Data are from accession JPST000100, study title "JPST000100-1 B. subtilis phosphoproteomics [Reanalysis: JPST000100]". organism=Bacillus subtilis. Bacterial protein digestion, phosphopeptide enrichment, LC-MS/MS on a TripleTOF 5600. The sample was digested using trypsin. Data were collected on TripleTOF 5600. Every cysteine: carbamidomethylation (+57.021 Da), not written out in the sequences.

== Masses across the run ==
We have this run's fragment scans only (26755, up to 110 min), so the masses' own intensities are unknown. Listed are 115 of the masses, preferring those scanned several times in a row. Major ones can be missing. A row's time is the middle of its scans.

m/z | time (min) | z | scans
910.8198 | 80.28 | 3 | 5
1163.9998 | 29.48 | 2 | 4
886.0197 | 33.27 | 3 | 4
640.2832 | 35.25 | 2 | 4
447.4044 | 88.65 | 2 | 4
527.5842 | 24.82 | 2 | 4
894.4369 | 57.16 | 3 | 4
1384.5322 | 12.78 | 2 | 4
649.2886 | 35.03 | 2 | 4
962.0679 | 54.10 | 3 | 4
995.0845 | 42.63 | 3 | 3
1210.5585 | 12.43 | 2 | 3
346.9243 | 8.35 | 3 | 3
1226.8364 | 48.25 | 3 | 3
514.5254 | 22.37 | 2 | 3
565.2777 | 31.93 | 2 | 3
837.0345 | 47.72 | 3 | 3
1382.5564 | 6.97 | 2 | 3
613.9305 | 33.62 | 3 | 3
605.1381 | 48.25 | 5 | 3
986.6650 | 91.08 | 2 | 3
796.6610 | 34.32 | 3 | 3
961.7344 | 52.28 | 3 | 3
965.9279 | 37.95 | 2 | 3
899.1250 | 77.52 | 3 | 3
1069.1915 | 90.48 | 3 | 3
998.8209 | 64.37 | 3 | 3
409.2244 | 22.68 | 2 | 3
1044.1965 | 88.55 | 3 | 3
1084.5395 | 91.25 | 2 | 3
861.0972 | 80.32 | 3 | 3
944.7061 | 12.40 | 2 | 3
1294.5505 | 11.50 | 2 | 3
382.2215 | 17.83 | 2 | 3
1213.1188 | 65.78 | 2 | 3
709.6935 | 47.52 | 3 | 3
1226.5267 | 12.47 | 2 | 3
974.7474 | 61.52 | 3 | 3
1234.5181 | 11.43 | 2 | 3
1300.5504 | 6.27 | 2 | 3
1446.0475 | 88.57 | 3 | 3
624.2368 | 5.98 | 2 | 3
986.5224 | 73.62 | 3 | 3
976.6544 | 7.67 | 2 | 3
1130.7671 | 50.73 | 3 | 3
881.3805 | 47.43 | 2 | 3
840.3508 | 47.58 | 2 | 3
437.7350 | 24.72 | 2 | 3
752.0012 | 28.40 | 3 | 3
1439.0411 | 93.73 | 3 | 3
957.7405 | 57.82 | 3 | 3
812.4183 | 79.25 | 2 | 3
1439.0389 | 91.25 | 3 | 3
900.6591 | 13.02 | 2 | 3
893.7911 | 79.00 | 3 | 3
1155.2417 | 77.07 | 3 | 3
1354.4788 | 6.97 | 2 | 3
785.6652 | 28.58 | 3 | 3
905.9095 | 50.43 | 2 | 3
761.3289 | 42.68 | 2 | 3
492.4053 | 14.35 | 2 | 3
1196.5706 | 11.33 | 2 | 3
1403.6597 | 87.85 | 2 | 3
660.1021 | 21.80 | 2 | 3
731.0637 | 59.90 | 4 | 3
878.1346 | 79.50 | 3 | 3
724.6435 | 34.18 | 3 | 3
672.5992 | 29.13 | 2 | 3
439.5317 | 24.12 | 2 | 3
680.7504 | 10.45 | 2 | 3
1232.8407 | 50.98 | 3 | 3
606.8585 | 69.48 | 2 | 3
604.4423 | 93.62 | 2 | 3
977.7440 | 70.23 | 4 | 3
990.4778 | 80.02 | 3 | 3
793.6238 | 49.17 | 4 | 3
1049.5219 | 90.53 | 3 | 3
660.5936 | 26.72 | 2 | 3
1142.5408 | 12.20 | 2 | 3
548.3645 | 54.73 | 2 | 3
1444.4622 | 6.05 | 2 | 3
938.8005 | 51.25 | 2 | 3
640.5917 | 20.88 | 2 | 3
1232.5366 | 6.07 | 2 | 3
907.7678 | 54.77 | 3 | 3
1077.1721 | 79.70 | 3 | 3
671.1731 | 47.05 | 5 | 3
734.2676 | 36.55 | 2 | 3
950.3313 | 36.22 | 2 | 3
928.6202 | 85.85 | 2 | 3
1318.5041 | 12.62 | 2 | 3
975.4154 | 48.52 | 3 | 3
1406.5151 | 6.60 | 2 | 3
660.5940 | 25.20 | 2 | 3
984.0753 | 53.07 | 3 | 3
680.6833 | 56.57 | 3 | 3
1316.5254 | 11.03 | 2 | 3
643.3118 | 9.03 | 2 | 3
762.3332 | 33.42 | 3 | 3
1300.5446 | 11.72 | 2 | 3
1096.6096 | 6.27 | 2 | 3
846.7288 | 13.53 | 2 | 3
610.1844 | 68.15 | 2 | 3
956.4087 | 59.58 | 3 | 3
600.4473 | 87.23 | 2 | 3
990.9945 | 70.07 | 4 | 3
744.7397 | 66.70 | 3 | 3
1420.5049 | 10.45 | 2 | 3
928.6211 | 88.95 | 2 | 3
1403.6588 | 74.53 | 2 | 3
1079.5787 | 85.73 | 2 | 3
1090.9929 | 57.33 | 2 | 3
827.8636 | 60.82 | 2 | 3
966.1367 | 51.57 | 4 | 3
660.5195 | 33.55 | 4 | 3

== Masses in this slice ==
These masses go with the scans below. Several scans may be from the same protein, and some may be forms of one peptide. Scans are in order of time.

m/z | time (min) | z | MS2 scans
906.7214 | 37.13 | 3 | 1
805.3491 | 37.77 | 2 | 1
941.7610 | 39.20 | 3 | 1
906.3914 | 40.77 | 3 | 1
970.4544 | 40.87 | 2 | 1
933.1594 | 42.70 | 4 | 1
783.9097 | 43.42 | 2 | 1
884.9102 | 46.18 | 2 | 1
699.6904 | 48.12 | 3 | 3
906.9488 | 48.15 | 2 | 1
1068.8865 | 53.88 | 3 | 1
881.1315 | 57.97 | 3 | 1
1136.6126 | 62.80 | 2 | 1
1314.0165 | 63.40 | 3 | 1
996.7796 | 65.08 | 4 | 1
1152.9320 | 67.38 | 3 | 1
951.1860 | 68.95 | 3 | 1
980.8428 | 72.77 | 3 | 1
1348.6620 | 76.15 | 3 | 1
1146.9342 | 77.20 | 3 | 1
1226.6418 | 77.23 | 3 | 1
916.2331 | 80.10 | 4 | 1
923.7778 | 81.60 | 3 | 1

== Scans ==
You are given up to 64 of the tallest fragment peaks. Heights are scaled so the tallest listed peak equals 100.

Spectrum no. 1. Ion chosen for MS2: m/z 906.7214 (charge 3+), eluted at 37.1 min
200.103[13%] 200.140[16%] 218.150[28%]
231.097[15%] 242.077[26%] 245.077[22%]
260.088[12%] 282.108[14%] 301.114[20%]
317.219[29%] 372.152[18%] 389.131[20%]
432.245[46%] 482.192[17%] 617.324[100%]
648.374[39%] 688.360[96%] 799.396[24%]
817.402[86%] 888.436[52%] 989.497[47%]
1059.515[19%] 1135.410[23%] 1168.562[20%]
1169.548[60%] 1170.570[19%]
Candidate: GSDESDDAKT[+79.9663]EAQVQSTAEAGQDVAK at M+1, low; else GSDESDDAKTEAQVQS[+79.9663]TAEAGQDVAK at M+1, very low; else GSDES[+79.9663]DDAKTEAQVQSTAEAGQDVAK at M+1, very low
Source protein: Dihydrolipoyllysine-residue acetyltransferase component of pyruvate dehydrogenase complex (pdhC, P21883)
What each peak is under the best match: 200.103 int(AQ), 200.140 y2-H2O, 218.150 y2, 242.077 b3-H2O, 245.077 int(DE), 260.088 b3, 301.114 int(GQD), 317.219 y3, 372.152 int(AGQD), 389.131 b4, 432.245 y4, 617.324 y6, 688.360 y7, 799.396 y8-H2O, 817.402 y8, 888.436 y9, 989.497 y10

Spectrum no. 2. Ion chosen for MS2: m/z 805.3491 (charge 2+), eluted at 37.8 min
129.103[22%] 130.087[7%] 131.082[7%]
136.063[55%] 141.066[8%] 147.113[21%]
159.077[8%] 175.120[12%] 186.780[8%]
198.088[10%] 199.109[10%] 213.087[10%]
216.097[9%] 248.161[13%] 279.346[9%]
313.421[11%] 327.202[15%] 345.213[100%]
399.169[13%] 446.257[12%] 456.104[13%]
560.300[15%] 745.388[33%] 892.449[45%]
Candidate: ASQT[+79.9663]SYFNANTPTK, low; else ASQTS[+79.9663]YFNANTPTK, very low; else AS[+79.9663]QTSYFNANTPTK, very low
Source protein: Transcriptional regulatory protein ResD (resD, P35163)
What each peak is under the best match: 129.103 y1-H2O, 130.087 y1-NH3, 131.082 a2, 141.066 b2-H2O, 147.113 y1, 159.077 b2, 198.088 int(SQ-H2O), 199.109 int(TP), 216.097 int(SQ), 248.161 y2, 327.202 y3-H2O, 345.213 y3, 446.257 y4, 560.300 y5, 745.388 y7, 892.449 y8

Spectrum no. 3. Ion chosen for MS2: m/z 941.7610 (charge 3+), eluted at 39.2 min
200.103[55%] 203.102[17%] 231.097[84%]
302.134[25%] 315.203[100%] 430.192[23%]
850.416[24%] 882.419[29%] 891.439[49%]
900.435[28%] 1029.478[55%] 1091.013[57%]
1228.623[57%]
Candidate: TEAQVQS[+79.9663]TAEAGQDVAKEEQAQEPAK, low; else TEAQVQST[+79.9663]AEAGQDVAKEEQAQEPAK, very low
Source protein: Dihydrolipoyllysine-residue acetyltransferase component of pyruvate dehydrogenase complex (pdhC, P21883)
What each peak is under the best match: 200.103 int(AQ), 203.102 a2, 231.097 b2, 302.134 b3, 315.203 y3, 430.192 b4, 882.419 y8-H2O, 900.435 y8, 1029.478 y9, 1228.623 y11

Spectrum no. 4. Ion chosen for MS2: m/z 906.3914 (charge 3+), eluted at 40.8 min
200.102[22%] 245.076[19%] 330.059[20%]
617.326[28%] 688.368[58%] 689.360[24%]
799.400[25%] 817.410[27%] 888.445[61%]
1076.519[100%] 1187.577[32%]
Candidate: GSDES[+79.9663]DDAKTEAQVQSTAEAGQDVAK, very low; else GS[+79.9663]DESDDAKTEAQVQSTAEAGQDVAK, very low; else GSDESDDAKT[+79.9663]EAQVQSTAEAGQDVAK, very low
Source protein: Dihydrolipoyllysine-residue acetyltransferase component of pyruvate dehydrogenase complex (pdhC, P21883), if the peptide is right
What each peak is under the best match: 200.102 int(AQ), 245.076 int(DE), 617.326 y6, 688.368 y7, 799.400 y8-H2O, 817.410 y8, 888.445 y9, 1076.519 y11, 1187.577 y12-NH3

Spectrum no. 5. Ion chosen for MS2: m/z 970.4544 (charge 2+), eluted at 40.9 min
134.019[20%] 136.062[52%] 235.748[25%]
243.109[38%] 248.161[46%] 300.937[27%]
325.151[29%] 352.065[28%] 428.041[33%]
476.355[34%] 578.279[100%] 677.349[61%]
Candidate: EVNQEVQS[+79.9663]GLVVTDNTK, low
Source protein: Methyl-accepting chemotaxis protein McpB (mcpB, P39215), if the peptide is right
What each peak is: 243.109 int(NQ), 248.161 y2, 325.151 b3-H2O, 578.279 y5, 677.349 y6

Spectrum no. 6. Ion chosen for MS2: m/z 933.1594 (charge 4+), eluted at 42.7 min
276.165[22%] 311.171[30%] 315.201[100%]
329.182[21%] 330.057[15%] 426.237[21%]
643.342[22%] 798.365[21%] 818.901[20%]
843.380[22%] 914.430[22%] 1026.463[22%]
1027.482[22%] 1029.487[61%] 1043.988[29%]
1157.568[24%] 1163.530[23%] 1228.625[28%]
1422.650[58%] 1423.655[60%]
Candidate: GSDESDDAKT[+79.9663]EAQVQSTAEAGQDVAKEEQAQEPAK at M+2, very low; else GSDES[+79.9663]DDAKTEAQVQSTAEAGQDVAKEEQAQEPAK at M+2, very low; else GS[+79.9663]DESDDAKTEAQVQSTAEAGQDVAKEEQAQEPAK at M+2, very low
Source protein: Dihydrolipoyllysine-residue acetyltransferase component of pyruvate dehydrogenase complex (pdhC, P21883), if the peptide is right
What each peak is under the best match: 311.171 int(AKE-H2O), 315.201 y3, 329.182 int(AKE), 426.237 y4-H2O, 643.342 y6, 914.430 y17 2+, 1029.487 y9, 1043.988 y20 2+, 1157.568 y10, 1228.625 y11

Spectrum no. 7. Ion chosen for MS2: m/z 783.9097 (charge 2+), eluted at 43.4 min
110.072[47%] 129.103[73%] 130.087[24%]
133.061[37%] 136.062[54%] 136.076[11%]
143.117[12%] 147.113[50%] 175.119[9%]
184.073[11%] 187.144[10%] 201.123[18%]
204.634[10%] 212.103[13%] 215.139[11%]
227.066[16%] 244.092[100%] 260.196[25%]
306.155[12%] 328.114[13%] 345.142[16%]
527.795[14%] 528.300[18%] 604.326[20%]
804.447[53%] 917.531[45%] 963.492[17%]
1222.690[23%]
Candidate: DQTPAHLSLSQELK, very high
Source protein: Iron-sulfur cluster assembly protein SufD (sufD, O32165)
What each peak is: 110.072 imm. H, 129.103 y1-H2O, 130.087 y1-NH3, 147.113 y1, 201.123 int(LS), 227.066 b2-NH3, 244.092 b2, 260.196 y2, 306.155 int(PAH), 328.114 b3-NH3, 345.142 b3, 527.795 y9 2+, 528.300 y9 2+ 13C, 604.326 y5, 804.447 y7, 917.531 y8, 963.492 b9, 1222.690 y11

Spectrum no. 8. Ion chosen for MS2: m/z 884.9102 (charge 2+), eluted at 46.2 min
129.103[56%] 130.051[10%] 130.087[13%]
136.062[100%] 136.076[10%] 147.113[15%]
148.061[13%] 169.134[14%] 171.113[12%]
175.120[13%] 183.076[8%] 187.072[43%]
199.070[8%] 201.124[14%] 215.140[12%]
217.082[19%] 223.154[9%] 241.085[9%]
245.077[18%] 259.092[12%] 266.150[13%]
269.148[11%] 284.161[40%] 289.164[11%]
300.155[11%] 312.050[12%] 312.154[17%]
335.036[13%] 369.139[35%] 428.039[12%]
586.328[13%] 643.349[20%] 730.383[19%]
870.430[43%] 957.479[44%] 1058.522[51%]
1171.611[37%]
Candidate: EAEGLLTSGT[+79.9663]SGPSINR, moderate; else EAEGLLTS[+79.9663]GTSGPSINR, very low
Source protein: Probable 2-ketogluconate reductase (yvcT, O32264)
What each peak is under the best match: 175.120 y1, 183.076 b2-H2O, 289.164 y2, 300.155 int(EGL), 369.139 b4-H2O, 586.328 y5, 643.349 y6, 730.383 y7, 870.430 y9-H3PO4, 957.479 y10-H3PO4, 1058.522 y11-H3PO4, 1171.611 y12-H3PO4

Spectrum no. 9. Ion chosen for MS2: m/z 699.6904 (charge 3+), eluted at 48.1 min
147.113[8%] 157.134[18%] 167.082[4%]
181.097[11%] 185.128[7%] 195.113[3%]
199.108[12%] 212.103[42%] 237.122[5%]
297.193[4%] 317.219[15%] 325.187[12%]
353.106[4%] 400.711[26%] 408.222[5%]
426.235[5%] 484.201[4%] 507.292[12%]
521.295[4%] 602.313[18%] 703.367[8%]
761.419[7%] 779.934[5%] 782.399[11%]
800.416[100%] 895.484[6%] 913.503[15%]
Candidate: IKGQFPEIQINSYMDSVK, low
Source protein: FtsX-like permease family protein (P5633_22050, A0AC62A467), if the peptide is right
What each peak is: 147.113 y1, 521.295 b9 2+, 800.416 b7, 913.503 b8

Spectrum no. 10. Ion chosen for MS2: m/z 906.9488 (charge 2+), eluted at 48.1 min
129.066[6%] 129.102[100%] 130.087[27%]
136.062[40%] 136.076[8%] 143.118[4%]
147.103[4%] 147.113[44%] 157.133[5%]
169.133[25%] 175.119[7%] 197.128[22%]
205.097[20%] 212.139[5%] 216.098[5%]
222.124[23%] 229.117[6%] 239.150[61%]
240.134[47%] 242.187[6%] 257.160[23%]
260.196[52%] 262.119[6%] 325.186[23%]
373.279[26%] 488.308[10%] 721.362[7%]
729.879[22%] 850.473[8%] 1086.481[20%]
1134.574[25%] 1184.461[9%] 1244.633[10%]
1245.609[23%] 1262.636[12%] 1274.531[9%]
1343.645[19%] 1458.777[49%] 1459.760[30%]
Candidate: KQPVQSNT[+79.9663]TNFDILK, low; else KQPVQS[+79.9663]NTTNFDILK, very low; else KQPVQSNTT[+79.9663]NFDILK, very low
Source protein: Cell cycle protein GpsB (gpsB, P0CI74)
What each peak is under the best match: 129.102 y1-H2O, 130.087 y1-NH3, 147.113 y1, 169.133 int(PV-CO), 197.128 int(PV), 216.098 int(QS), 229.117 int(DI), 239.150 b2-H2O, 240.134 b2-NH3, 242.187 y2-H2O, 257.160 b2, 260.196 y2, 262.119 int(NF), 325.186 int(QPV), 373.279 y3, 488.308 y4, 729.879 y13-H3PO4 2+, 850.473 y7, 1134.574 y10-H3PO4, 1262.636 y11-H3PO4

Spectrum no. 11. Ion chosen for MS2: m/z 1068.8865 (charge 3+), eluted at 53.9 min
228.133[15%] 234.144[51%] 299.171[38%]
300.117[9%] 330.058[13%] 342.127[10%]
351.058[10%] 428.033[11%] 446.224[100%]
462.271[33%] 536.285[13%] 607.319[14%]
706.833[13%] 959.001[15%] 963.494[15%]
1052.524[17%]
Candidate: LNAMYQAAHHQFVASALAVKAGHDIIPDSK at M+1, low
Source protein: Aryl-phospho-beta-D-glucosidase BglH (bglH, P40740), if the peptide is right
What each peak is: 228.133 b2, 234.144 y2, 299.171 b3, 300.117 int(PDS), 446.224 y4, 706.833 b12 2+, 963.494 y9-H2O, 1052.524 y10

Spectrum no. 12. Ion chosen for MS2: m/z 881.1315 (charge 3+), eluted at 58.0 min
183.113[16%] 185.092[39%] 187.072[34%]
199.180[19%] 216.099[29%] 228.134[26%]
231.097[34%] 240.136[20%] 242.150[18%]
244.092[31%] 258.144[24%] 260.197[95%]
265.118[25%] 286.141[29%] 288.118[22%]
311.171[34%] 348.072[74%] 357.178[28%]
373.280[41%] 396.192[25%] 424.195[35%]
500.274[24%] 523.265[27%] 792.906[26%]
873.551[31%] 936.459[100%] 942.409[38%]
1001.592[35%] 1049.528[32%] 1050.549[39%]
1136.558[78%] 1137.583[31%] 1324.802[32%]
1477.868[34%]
Candidate: GLADGLVS[+79.9663]GAAHSTADTVRPALQIIK, very low; else GLADGLVSGAAHS[+79.9663]TADTVRPALQIIK, very low; else GLADGLVSGAAHST[+79.9663]ADTVRPALQIIK, very low; else GLADGLVSGAAHSTADT[+79.9663]VRPALQIIK, very low
Source protein: Phosphate acetyltransferase (pta, P39646), if the peptide is right
What each peak is under the best match: 242.150 b3, 244.092 int(ADG), 260.197 y2, 286.141 int(DGL), 288.118 int(TAD), 357.178 b4, 373.280 y3, 396.192 b5-H2O, 1049.528 y20-NH3 2+, 1324.802 y12

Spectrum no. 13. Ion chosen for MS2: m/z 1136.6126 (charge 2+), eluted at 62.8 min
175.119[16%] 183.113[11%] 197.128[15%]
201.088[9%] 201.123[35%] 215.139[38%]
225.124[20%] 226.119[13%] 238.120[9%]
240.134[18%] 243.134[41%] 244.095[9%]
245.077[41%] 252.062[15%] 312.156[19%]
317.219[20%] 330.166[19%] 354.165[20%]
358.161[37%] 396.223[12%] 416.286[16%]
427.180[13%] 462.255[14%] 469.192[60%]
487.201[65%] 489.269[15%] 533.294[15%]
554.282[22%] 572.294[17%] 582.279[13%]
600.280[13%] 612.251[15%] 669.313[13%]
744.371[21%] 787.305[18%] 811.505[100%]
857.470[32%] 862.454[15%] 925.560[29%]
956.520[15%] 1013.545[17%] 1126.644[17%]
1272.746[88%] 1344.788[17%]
Candidate: EIEDISELAPLHNPANIVGIK, high
Source protein: Acetate kinase (ackA, P37877)
What each peak is: 183.113 int(IS-H2O), 201.123 int(IS), 215.139 a2, 225.124 b2-H2O, 243.134 b2, 245.077 int(ED), 312.156 int(ISE-H2O), 317.219 y3, 330.166 int(ISE), 354.165 b3-H2O, 358.161 int(IED), 396.223 int(PANI), 416.286 y4, 469.192 b4-H2O, 487.201 b4, 572.294 a5, 582.279 b5-H2O, 600.280 b5, 669.313 b6-H2O, 811.505 y8, 925.560 y9, 1272.746 y12

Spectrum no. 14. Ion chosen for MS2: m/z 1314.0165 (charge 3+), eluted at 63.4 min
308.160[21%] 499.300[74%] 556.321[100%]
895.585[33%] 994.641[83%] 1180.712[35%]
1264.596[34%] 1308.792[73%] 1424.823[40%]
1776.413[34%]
Candidate: SAQEQGKDYTIWAVSGDSVQNHIDKADVLLLGPQVR at M+2, low
Source protein: Lichenan-specific phosphotransferase enzyme IIB component (licB, P46318), if the peptide is right
What each peak is: 499.300 y4, 556.321 y5, 895.585 y8, 994.641 y9, 1180.712 y11, 1308.792 y12

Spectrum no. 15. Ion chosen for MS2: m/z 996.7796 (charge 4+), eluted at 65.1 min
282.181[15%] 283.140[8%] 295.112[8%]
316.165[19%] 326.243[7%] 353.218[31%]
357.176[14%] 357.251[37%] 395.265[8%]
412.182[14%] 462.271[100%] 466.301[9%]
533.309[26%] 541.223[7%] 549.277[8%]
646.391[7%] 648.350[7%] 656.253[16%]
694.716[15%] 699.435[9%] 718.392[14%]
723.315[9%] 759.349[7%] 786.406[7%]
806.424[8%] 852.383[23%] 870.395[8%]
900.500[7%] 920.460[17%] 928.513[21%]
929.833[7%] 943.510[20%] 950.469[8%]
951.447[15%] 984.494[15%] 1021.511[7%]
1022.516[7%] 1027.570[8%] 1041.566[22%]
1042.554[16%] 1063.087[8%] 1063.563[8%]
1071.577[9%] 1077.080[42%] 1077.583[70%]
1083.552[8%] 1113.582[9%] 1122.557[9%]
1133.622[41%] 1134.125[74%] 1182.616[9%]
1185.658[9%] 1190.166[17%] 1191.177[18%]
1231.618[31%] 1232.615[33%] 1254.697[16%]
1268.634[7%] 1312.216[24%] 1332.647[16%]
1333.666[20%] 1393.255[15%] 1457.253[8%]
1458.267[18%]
Candidate: GKPEHVHTLNGSGLAVGRTVAAILENYQQEDGSVVIPK, high
Source protein: Serine--tRNA ligase (serS, P37464)
What each peak is: 316.165 b6-NH3 2+, 357.176 int(LEN), 357.251 y3, 549.277 b5, 648.350 b6, 694.716 b21 3+, 699.435 y7, 718.392 b22 3+, 943.510 y9, 1041.566 b21 2+, 1071.577 y10, 1077.080 b22 2+, 1077.583 b22 2+ 13C, 1113.582 b10, 1133.622 b23 2+, 1134.125 b23 2+ 13C, 1182.616 y11-NH3, 1190.166 b24 2+, 1254.697 b25 2+, 1393.255 b27 2+, 1457.253 b28 2+

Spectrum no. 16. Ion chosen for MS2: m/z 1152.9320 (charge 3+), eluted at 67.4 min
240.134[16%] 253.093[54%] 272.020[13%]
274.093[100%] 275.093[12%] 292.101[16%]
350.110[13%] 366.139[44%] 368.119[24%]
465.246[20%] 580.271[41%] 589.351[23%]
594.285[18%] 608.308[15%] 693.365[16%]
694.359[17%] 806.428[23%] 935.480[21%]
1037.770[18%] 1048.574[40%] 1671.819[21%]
Candidate: LVDHDIIEILETKHTVEQNM[+15.9949]YQLSKELSI at M+2, moderate; else LVDHDIIEILETKHTVEQN[+0.9840]M[+15.9949]YQLSKELSI at M+1, very low
Source protein: ATP-dependent 6-phosphofructokinase (pfkA, O34529)
What each peak is under the best match: 368.119 int(DHD), 465.246 b4, 580.271 b5, 589.351 y5, 693.365 b6, 806.428 b7, 935.480 b8, 1048.574 b9

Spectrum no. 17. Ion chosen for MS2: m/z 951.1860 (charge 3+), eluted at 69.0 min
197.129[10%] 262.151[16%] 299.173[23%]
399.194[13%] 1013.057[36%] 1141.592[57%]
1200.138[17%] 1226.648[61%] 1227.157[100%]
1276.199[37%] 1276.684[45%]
Candidate: GQIVGLGAEGYKLAVRYLLSQQGGESR at M+2, low
Source protein: 3-dehydroquinate dehydratase (yqhS, P54517), if the peptide is right
What each peak is: 262.151 y2, 299.173 b3, 1013.057 y18 2+, 1141.592 y21 2+, 1226.648 y23 2+, 1227.157 y23 2+ 13C, 1276.199 y24 2+

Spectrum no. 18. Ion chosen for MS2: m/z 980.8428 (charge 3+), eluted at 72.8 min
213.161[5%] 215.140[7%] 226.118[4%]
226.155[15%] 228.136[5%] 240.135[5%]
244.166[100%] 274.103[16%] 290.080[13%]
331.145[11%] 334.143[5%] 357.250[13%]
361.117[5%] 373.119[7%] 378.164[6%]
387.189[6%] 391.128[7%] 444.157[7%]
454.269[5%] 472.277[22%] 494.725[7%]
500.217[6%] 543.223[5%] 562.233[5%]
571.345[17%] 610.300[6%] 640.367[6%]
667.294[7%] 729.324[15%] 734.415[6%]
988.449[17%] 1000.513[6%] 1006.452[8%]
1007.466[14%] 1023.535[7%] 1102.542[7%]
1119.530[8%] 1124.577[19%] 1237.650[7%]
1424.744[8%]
Candidate: VACETSVTTGLVLVSGEITTSTYVDIPK, high
Source protein: S-adenosylmethionine synthase (metK, P54419)
What each peak is: 213.161 int(LV), 215.140 int(IT), 226.155 y2-H2O, 244.166 y2, 274.103 int(SGE), 290.080 int(CE), 331.145 b3, 357.250 y3, 361.117 int(ACE), 373.119 int(CET-H2O), 378.164 int(YVD), 387.189 int(SGEI), 391.128 int(CET), 454.269 y4-H2O, 472.277 y4, 543.223 b5-H2O, 571.345 y5, 729.324 b7-H2O, 734.415 y6, 988.449 b10-H2O, 1006.452 b10, 1023.535 y9, 1119.530 b11, 1124.577 y10

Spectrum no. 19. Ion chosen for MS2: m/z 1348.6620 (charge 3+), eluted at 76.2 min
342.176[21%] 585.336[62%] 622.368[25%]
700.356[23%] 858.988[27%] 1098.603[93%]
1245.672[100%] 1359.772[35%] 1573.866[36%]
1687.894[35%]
Candidate: GVQGMGTNEDDFVEHLISTSTHDTILFFSNKGKVYR at M+1, low
Source protein: DNA gyrase subunit A (gyrA, P05653), if the peptide is right
What each peak is: 342.176 b4, 622.368 y5, 1098.603 y9, 1245.672 y10

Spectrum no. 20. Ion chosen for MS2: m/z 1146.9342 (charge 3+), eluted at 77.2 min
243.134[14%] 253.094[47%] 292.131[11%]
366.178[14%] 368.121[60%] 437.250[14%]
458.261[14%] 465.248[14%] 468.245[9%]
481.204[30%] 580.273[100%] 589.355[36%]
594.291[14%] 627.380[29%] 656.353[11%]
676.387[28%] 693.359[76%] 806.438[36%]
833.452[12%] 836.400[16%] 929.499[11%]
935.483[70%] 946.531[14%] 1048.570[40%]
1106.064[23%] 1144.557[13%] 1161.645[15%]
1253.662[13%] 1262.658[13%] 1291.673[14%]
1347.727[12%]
Candidate: LVDHDIIEILETKHTVEQNMYQLSKELSI, high
Source protein: ATP-dependent 6-phosphofructokinase (pfkA, O34529)
What each peak is: 243.134 int(IE), 253.094 int(DH), 292.131 int(YQ), 366.178 int(HDI), 368.121 int(DHD), 437.250 a4, 458.261 int(LSKE), 465.248 b4, 468.245 b8 2+, 481.204 int(DHDI), 580.273 b5, 589.355 y5, 676.387 y6, 693.359 b6, 806.438 b7, 935.483 b8, 1048.570 b9, 1106.064 b19-NH3 2+, 1161.645 b10

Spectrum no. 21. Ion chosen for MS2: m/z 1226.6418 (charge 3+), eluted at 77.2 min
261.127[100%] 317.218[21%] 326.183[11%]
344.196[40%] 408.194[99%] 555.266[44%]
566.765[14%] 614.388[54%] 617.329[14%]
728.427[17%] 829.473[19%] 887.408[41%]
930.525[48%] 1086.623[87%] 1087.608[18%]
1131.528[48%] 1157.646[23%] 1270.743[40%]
Candidate: M[+15.9949]LFFVDTANIDEIREANELGILAGVTTNPSLVAK, high
Source protein: Transaldolase (tal, P19669)
What each peak is: 261.127 b2, 317.218 y3, 344.196 b3-CH4SO, 408.194 b3, 555.266 b4, 614.388 y6, 728.427 y7, 829.473 y8, 930.525 y9, 1086.623 y11, 1157.646 y12, 1270.743 y13

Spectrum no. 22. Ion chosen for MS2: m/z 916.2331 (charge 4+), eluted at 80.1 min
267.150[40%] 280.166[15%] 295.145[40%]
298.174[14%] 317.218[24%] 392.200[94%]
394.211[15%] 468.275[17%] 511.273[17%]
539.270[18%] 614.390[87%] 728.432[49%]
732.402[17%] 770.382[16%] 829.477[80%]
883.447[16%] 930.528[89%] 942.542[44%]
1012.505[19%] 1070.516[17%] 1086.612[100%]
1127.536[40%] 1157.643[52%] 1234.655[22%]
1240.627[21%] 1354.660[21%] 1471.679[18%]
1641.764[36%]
Compared with scan 21, this peptide measures about 16.00 Da lighter. The peaks in common include that scan's y3, y6, y7, y8, y9, y11 and y12. Moved by the same mass: scan 21's b3 to 392.200, b4 to 539.270.
Candidate: MLFFVDTANIDEIREANELGILAGVTTNPSLVAK, high
Source protein: Transaldolase (tal, P19669)
What each peak is: 267.150 int(FF-CO), 280.166 int(PSL-H2O), 295.145 int(FF), 298.174 int(PSL), 317.218 y3, 392.200 b3, 394.211 int(FFV), 511.273 a4, 539.270 b4, 614.390 y6, 728.432 y7, 829.477 y8, 930.528 y9, 1086.612 y11, 1157.643 y12

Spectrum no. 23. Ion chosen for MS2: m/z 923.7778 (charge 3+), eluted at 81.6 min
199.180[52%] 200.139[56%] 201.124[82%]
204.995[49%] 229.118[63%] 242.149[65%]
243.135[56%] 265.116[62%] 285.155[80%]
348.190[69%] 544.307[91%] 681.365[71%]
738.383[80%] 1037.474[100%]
Candidate: GVQISAAN[+0.9840]LQSFTDWICADFPVSGGK, low; else GVQISAANLQ[+0.9840]SFTDWICADFPVSGGK, very low; else GVQISAANLQSFTDWICADFPVSGGK at M+1, very low
Source protein: D-alanine--D-alanyl carrier protein ligase (dltA, P39581), if the peptide is right
What each peak is under the best match: 285.155 b3, 348.190 y4, 544.307 y6, 1037.474 y10

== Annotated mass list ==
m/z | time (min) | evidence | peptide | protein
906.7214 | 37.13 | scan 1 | GSDESDDAKT[+79.9663]EAQVQSTAEAGQDVAK at M+1 (site uncertain) | pdhC
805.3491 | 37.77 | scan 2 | ASQT[+79.9663]SYFNANTPTK (site uncertain) | resD
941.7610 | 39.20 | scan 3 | TEAQVQS[+79.9663]TAEAGQDVAKEEQAQEPAK (site uncertain) | pdhC
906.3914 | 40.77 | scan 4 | GSDES[+79.9663]DDAKTEAQVQSTAEAGQDVAK (only a guess) | pdhC, if the peptide is right
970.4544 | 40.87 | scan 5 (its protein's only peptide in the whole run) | EVNQEVQS[+79.9663]GLVVTDNTK (uncertain) | mcpB, if the peptide is right (rests on one peptide)
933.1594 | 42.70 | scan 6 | GSDESDDAKT[+79.9663]EAQVQSTAEAGQDVAKEEQAQEPAK at M+2 (only a guess) | pdhC, if the peptide is right
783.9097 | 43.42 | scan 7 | DQTPAHLSLSQELK | sufD
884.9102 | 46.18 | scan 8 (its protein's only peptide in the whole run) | EAEGLLTSGT[+79.9663]SGPSINR (site uncertain) | yvcT (rests on one peptide)
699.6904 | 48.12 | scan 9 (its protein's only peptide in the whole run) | IKGQFPEIQINSYMDSVK (uncertain) | FtsX-like permease family protein (A0AC62A467), if the peptide is right (rests on one peptide)
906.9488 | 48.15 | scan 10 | KQPVQSNT[+79.9663]TNFDILK (site uncertain) | gpsB
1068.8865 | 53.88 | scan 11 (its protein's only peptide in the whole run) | LNAMYQAAHHQFVASALAVKAGHDIIPDSK at M+1 (uncertain) | bglH, if the peptide is right (rests on one peptide)
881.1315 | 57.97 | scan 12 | GLADGLVS[+79.9663]GAAHSTADTVRPALQIIK (only a guess) | pta, if the peptide is right
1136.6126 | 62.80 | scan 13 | EIEDISELAPLHNPANIVGIK | ackA
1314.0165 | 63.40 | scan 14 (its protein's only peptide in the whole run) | SAQEQGKDYTIWAVSGDSVQNHIDKADVLLLGPQVR at M+2 (uncertain) | licB, if the peptide is right (rests on one peptide)
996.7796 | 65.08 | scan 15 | GKPEHVHTLNGSGLAVGRTVAAILENYQQEDGSVVIPK | serS
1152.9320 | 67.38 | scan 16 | LVDHDIIEILETKHTVEQNM[+15.9949]YQLSKELSI at M+2 (uncertain) | pfkA
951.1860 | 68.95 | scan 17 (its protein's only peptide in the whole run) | GQIVGLGAEGYKLAVRYLLSQQGGESR at M+2 (uncertain) | yqhS, if the peptide is right (rests on one peptide)
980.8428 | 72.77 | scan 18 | VACETSVTTGLVLVSGEITTSTYVDIPK | metK
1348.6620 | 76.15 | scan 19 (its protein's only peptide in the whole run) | GVQGMGTNEDDFVEHLISTSTHDTILFFSNKGKVYR at M+1 (uncertain) | gyrA, if the peptide is right (rests on one peptide)
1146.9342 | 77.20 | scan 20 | LVDHDIIEILETKHTVEQNMYQLSKELSI | pfkA
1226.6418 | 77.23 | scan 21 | M[+15.9949]LFFVDTANIDEIREANELGILAGVTTNPSLVAK | tal
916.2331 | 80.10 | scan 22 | MLFFVDTANIDEIREANELGILAGVTTNPSLVAK | tal
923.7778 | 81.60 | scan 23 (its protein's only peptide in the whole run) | GVQISAAN[+0.9840]LQSFTDWICADFPVSGGK (only a guess) | dltA, if the peptide is right (rests on one peptide)

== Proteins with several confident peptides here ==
- Scans 1 and 3: 2 peptides of Dihydrolipoyllysine-residue acetyltransferase component of pyruvate dehydrogenase complex (pdhC, P21883). These scans cover residues 88-122 of its 442 residues. Scans 4 and 6 may belong here too.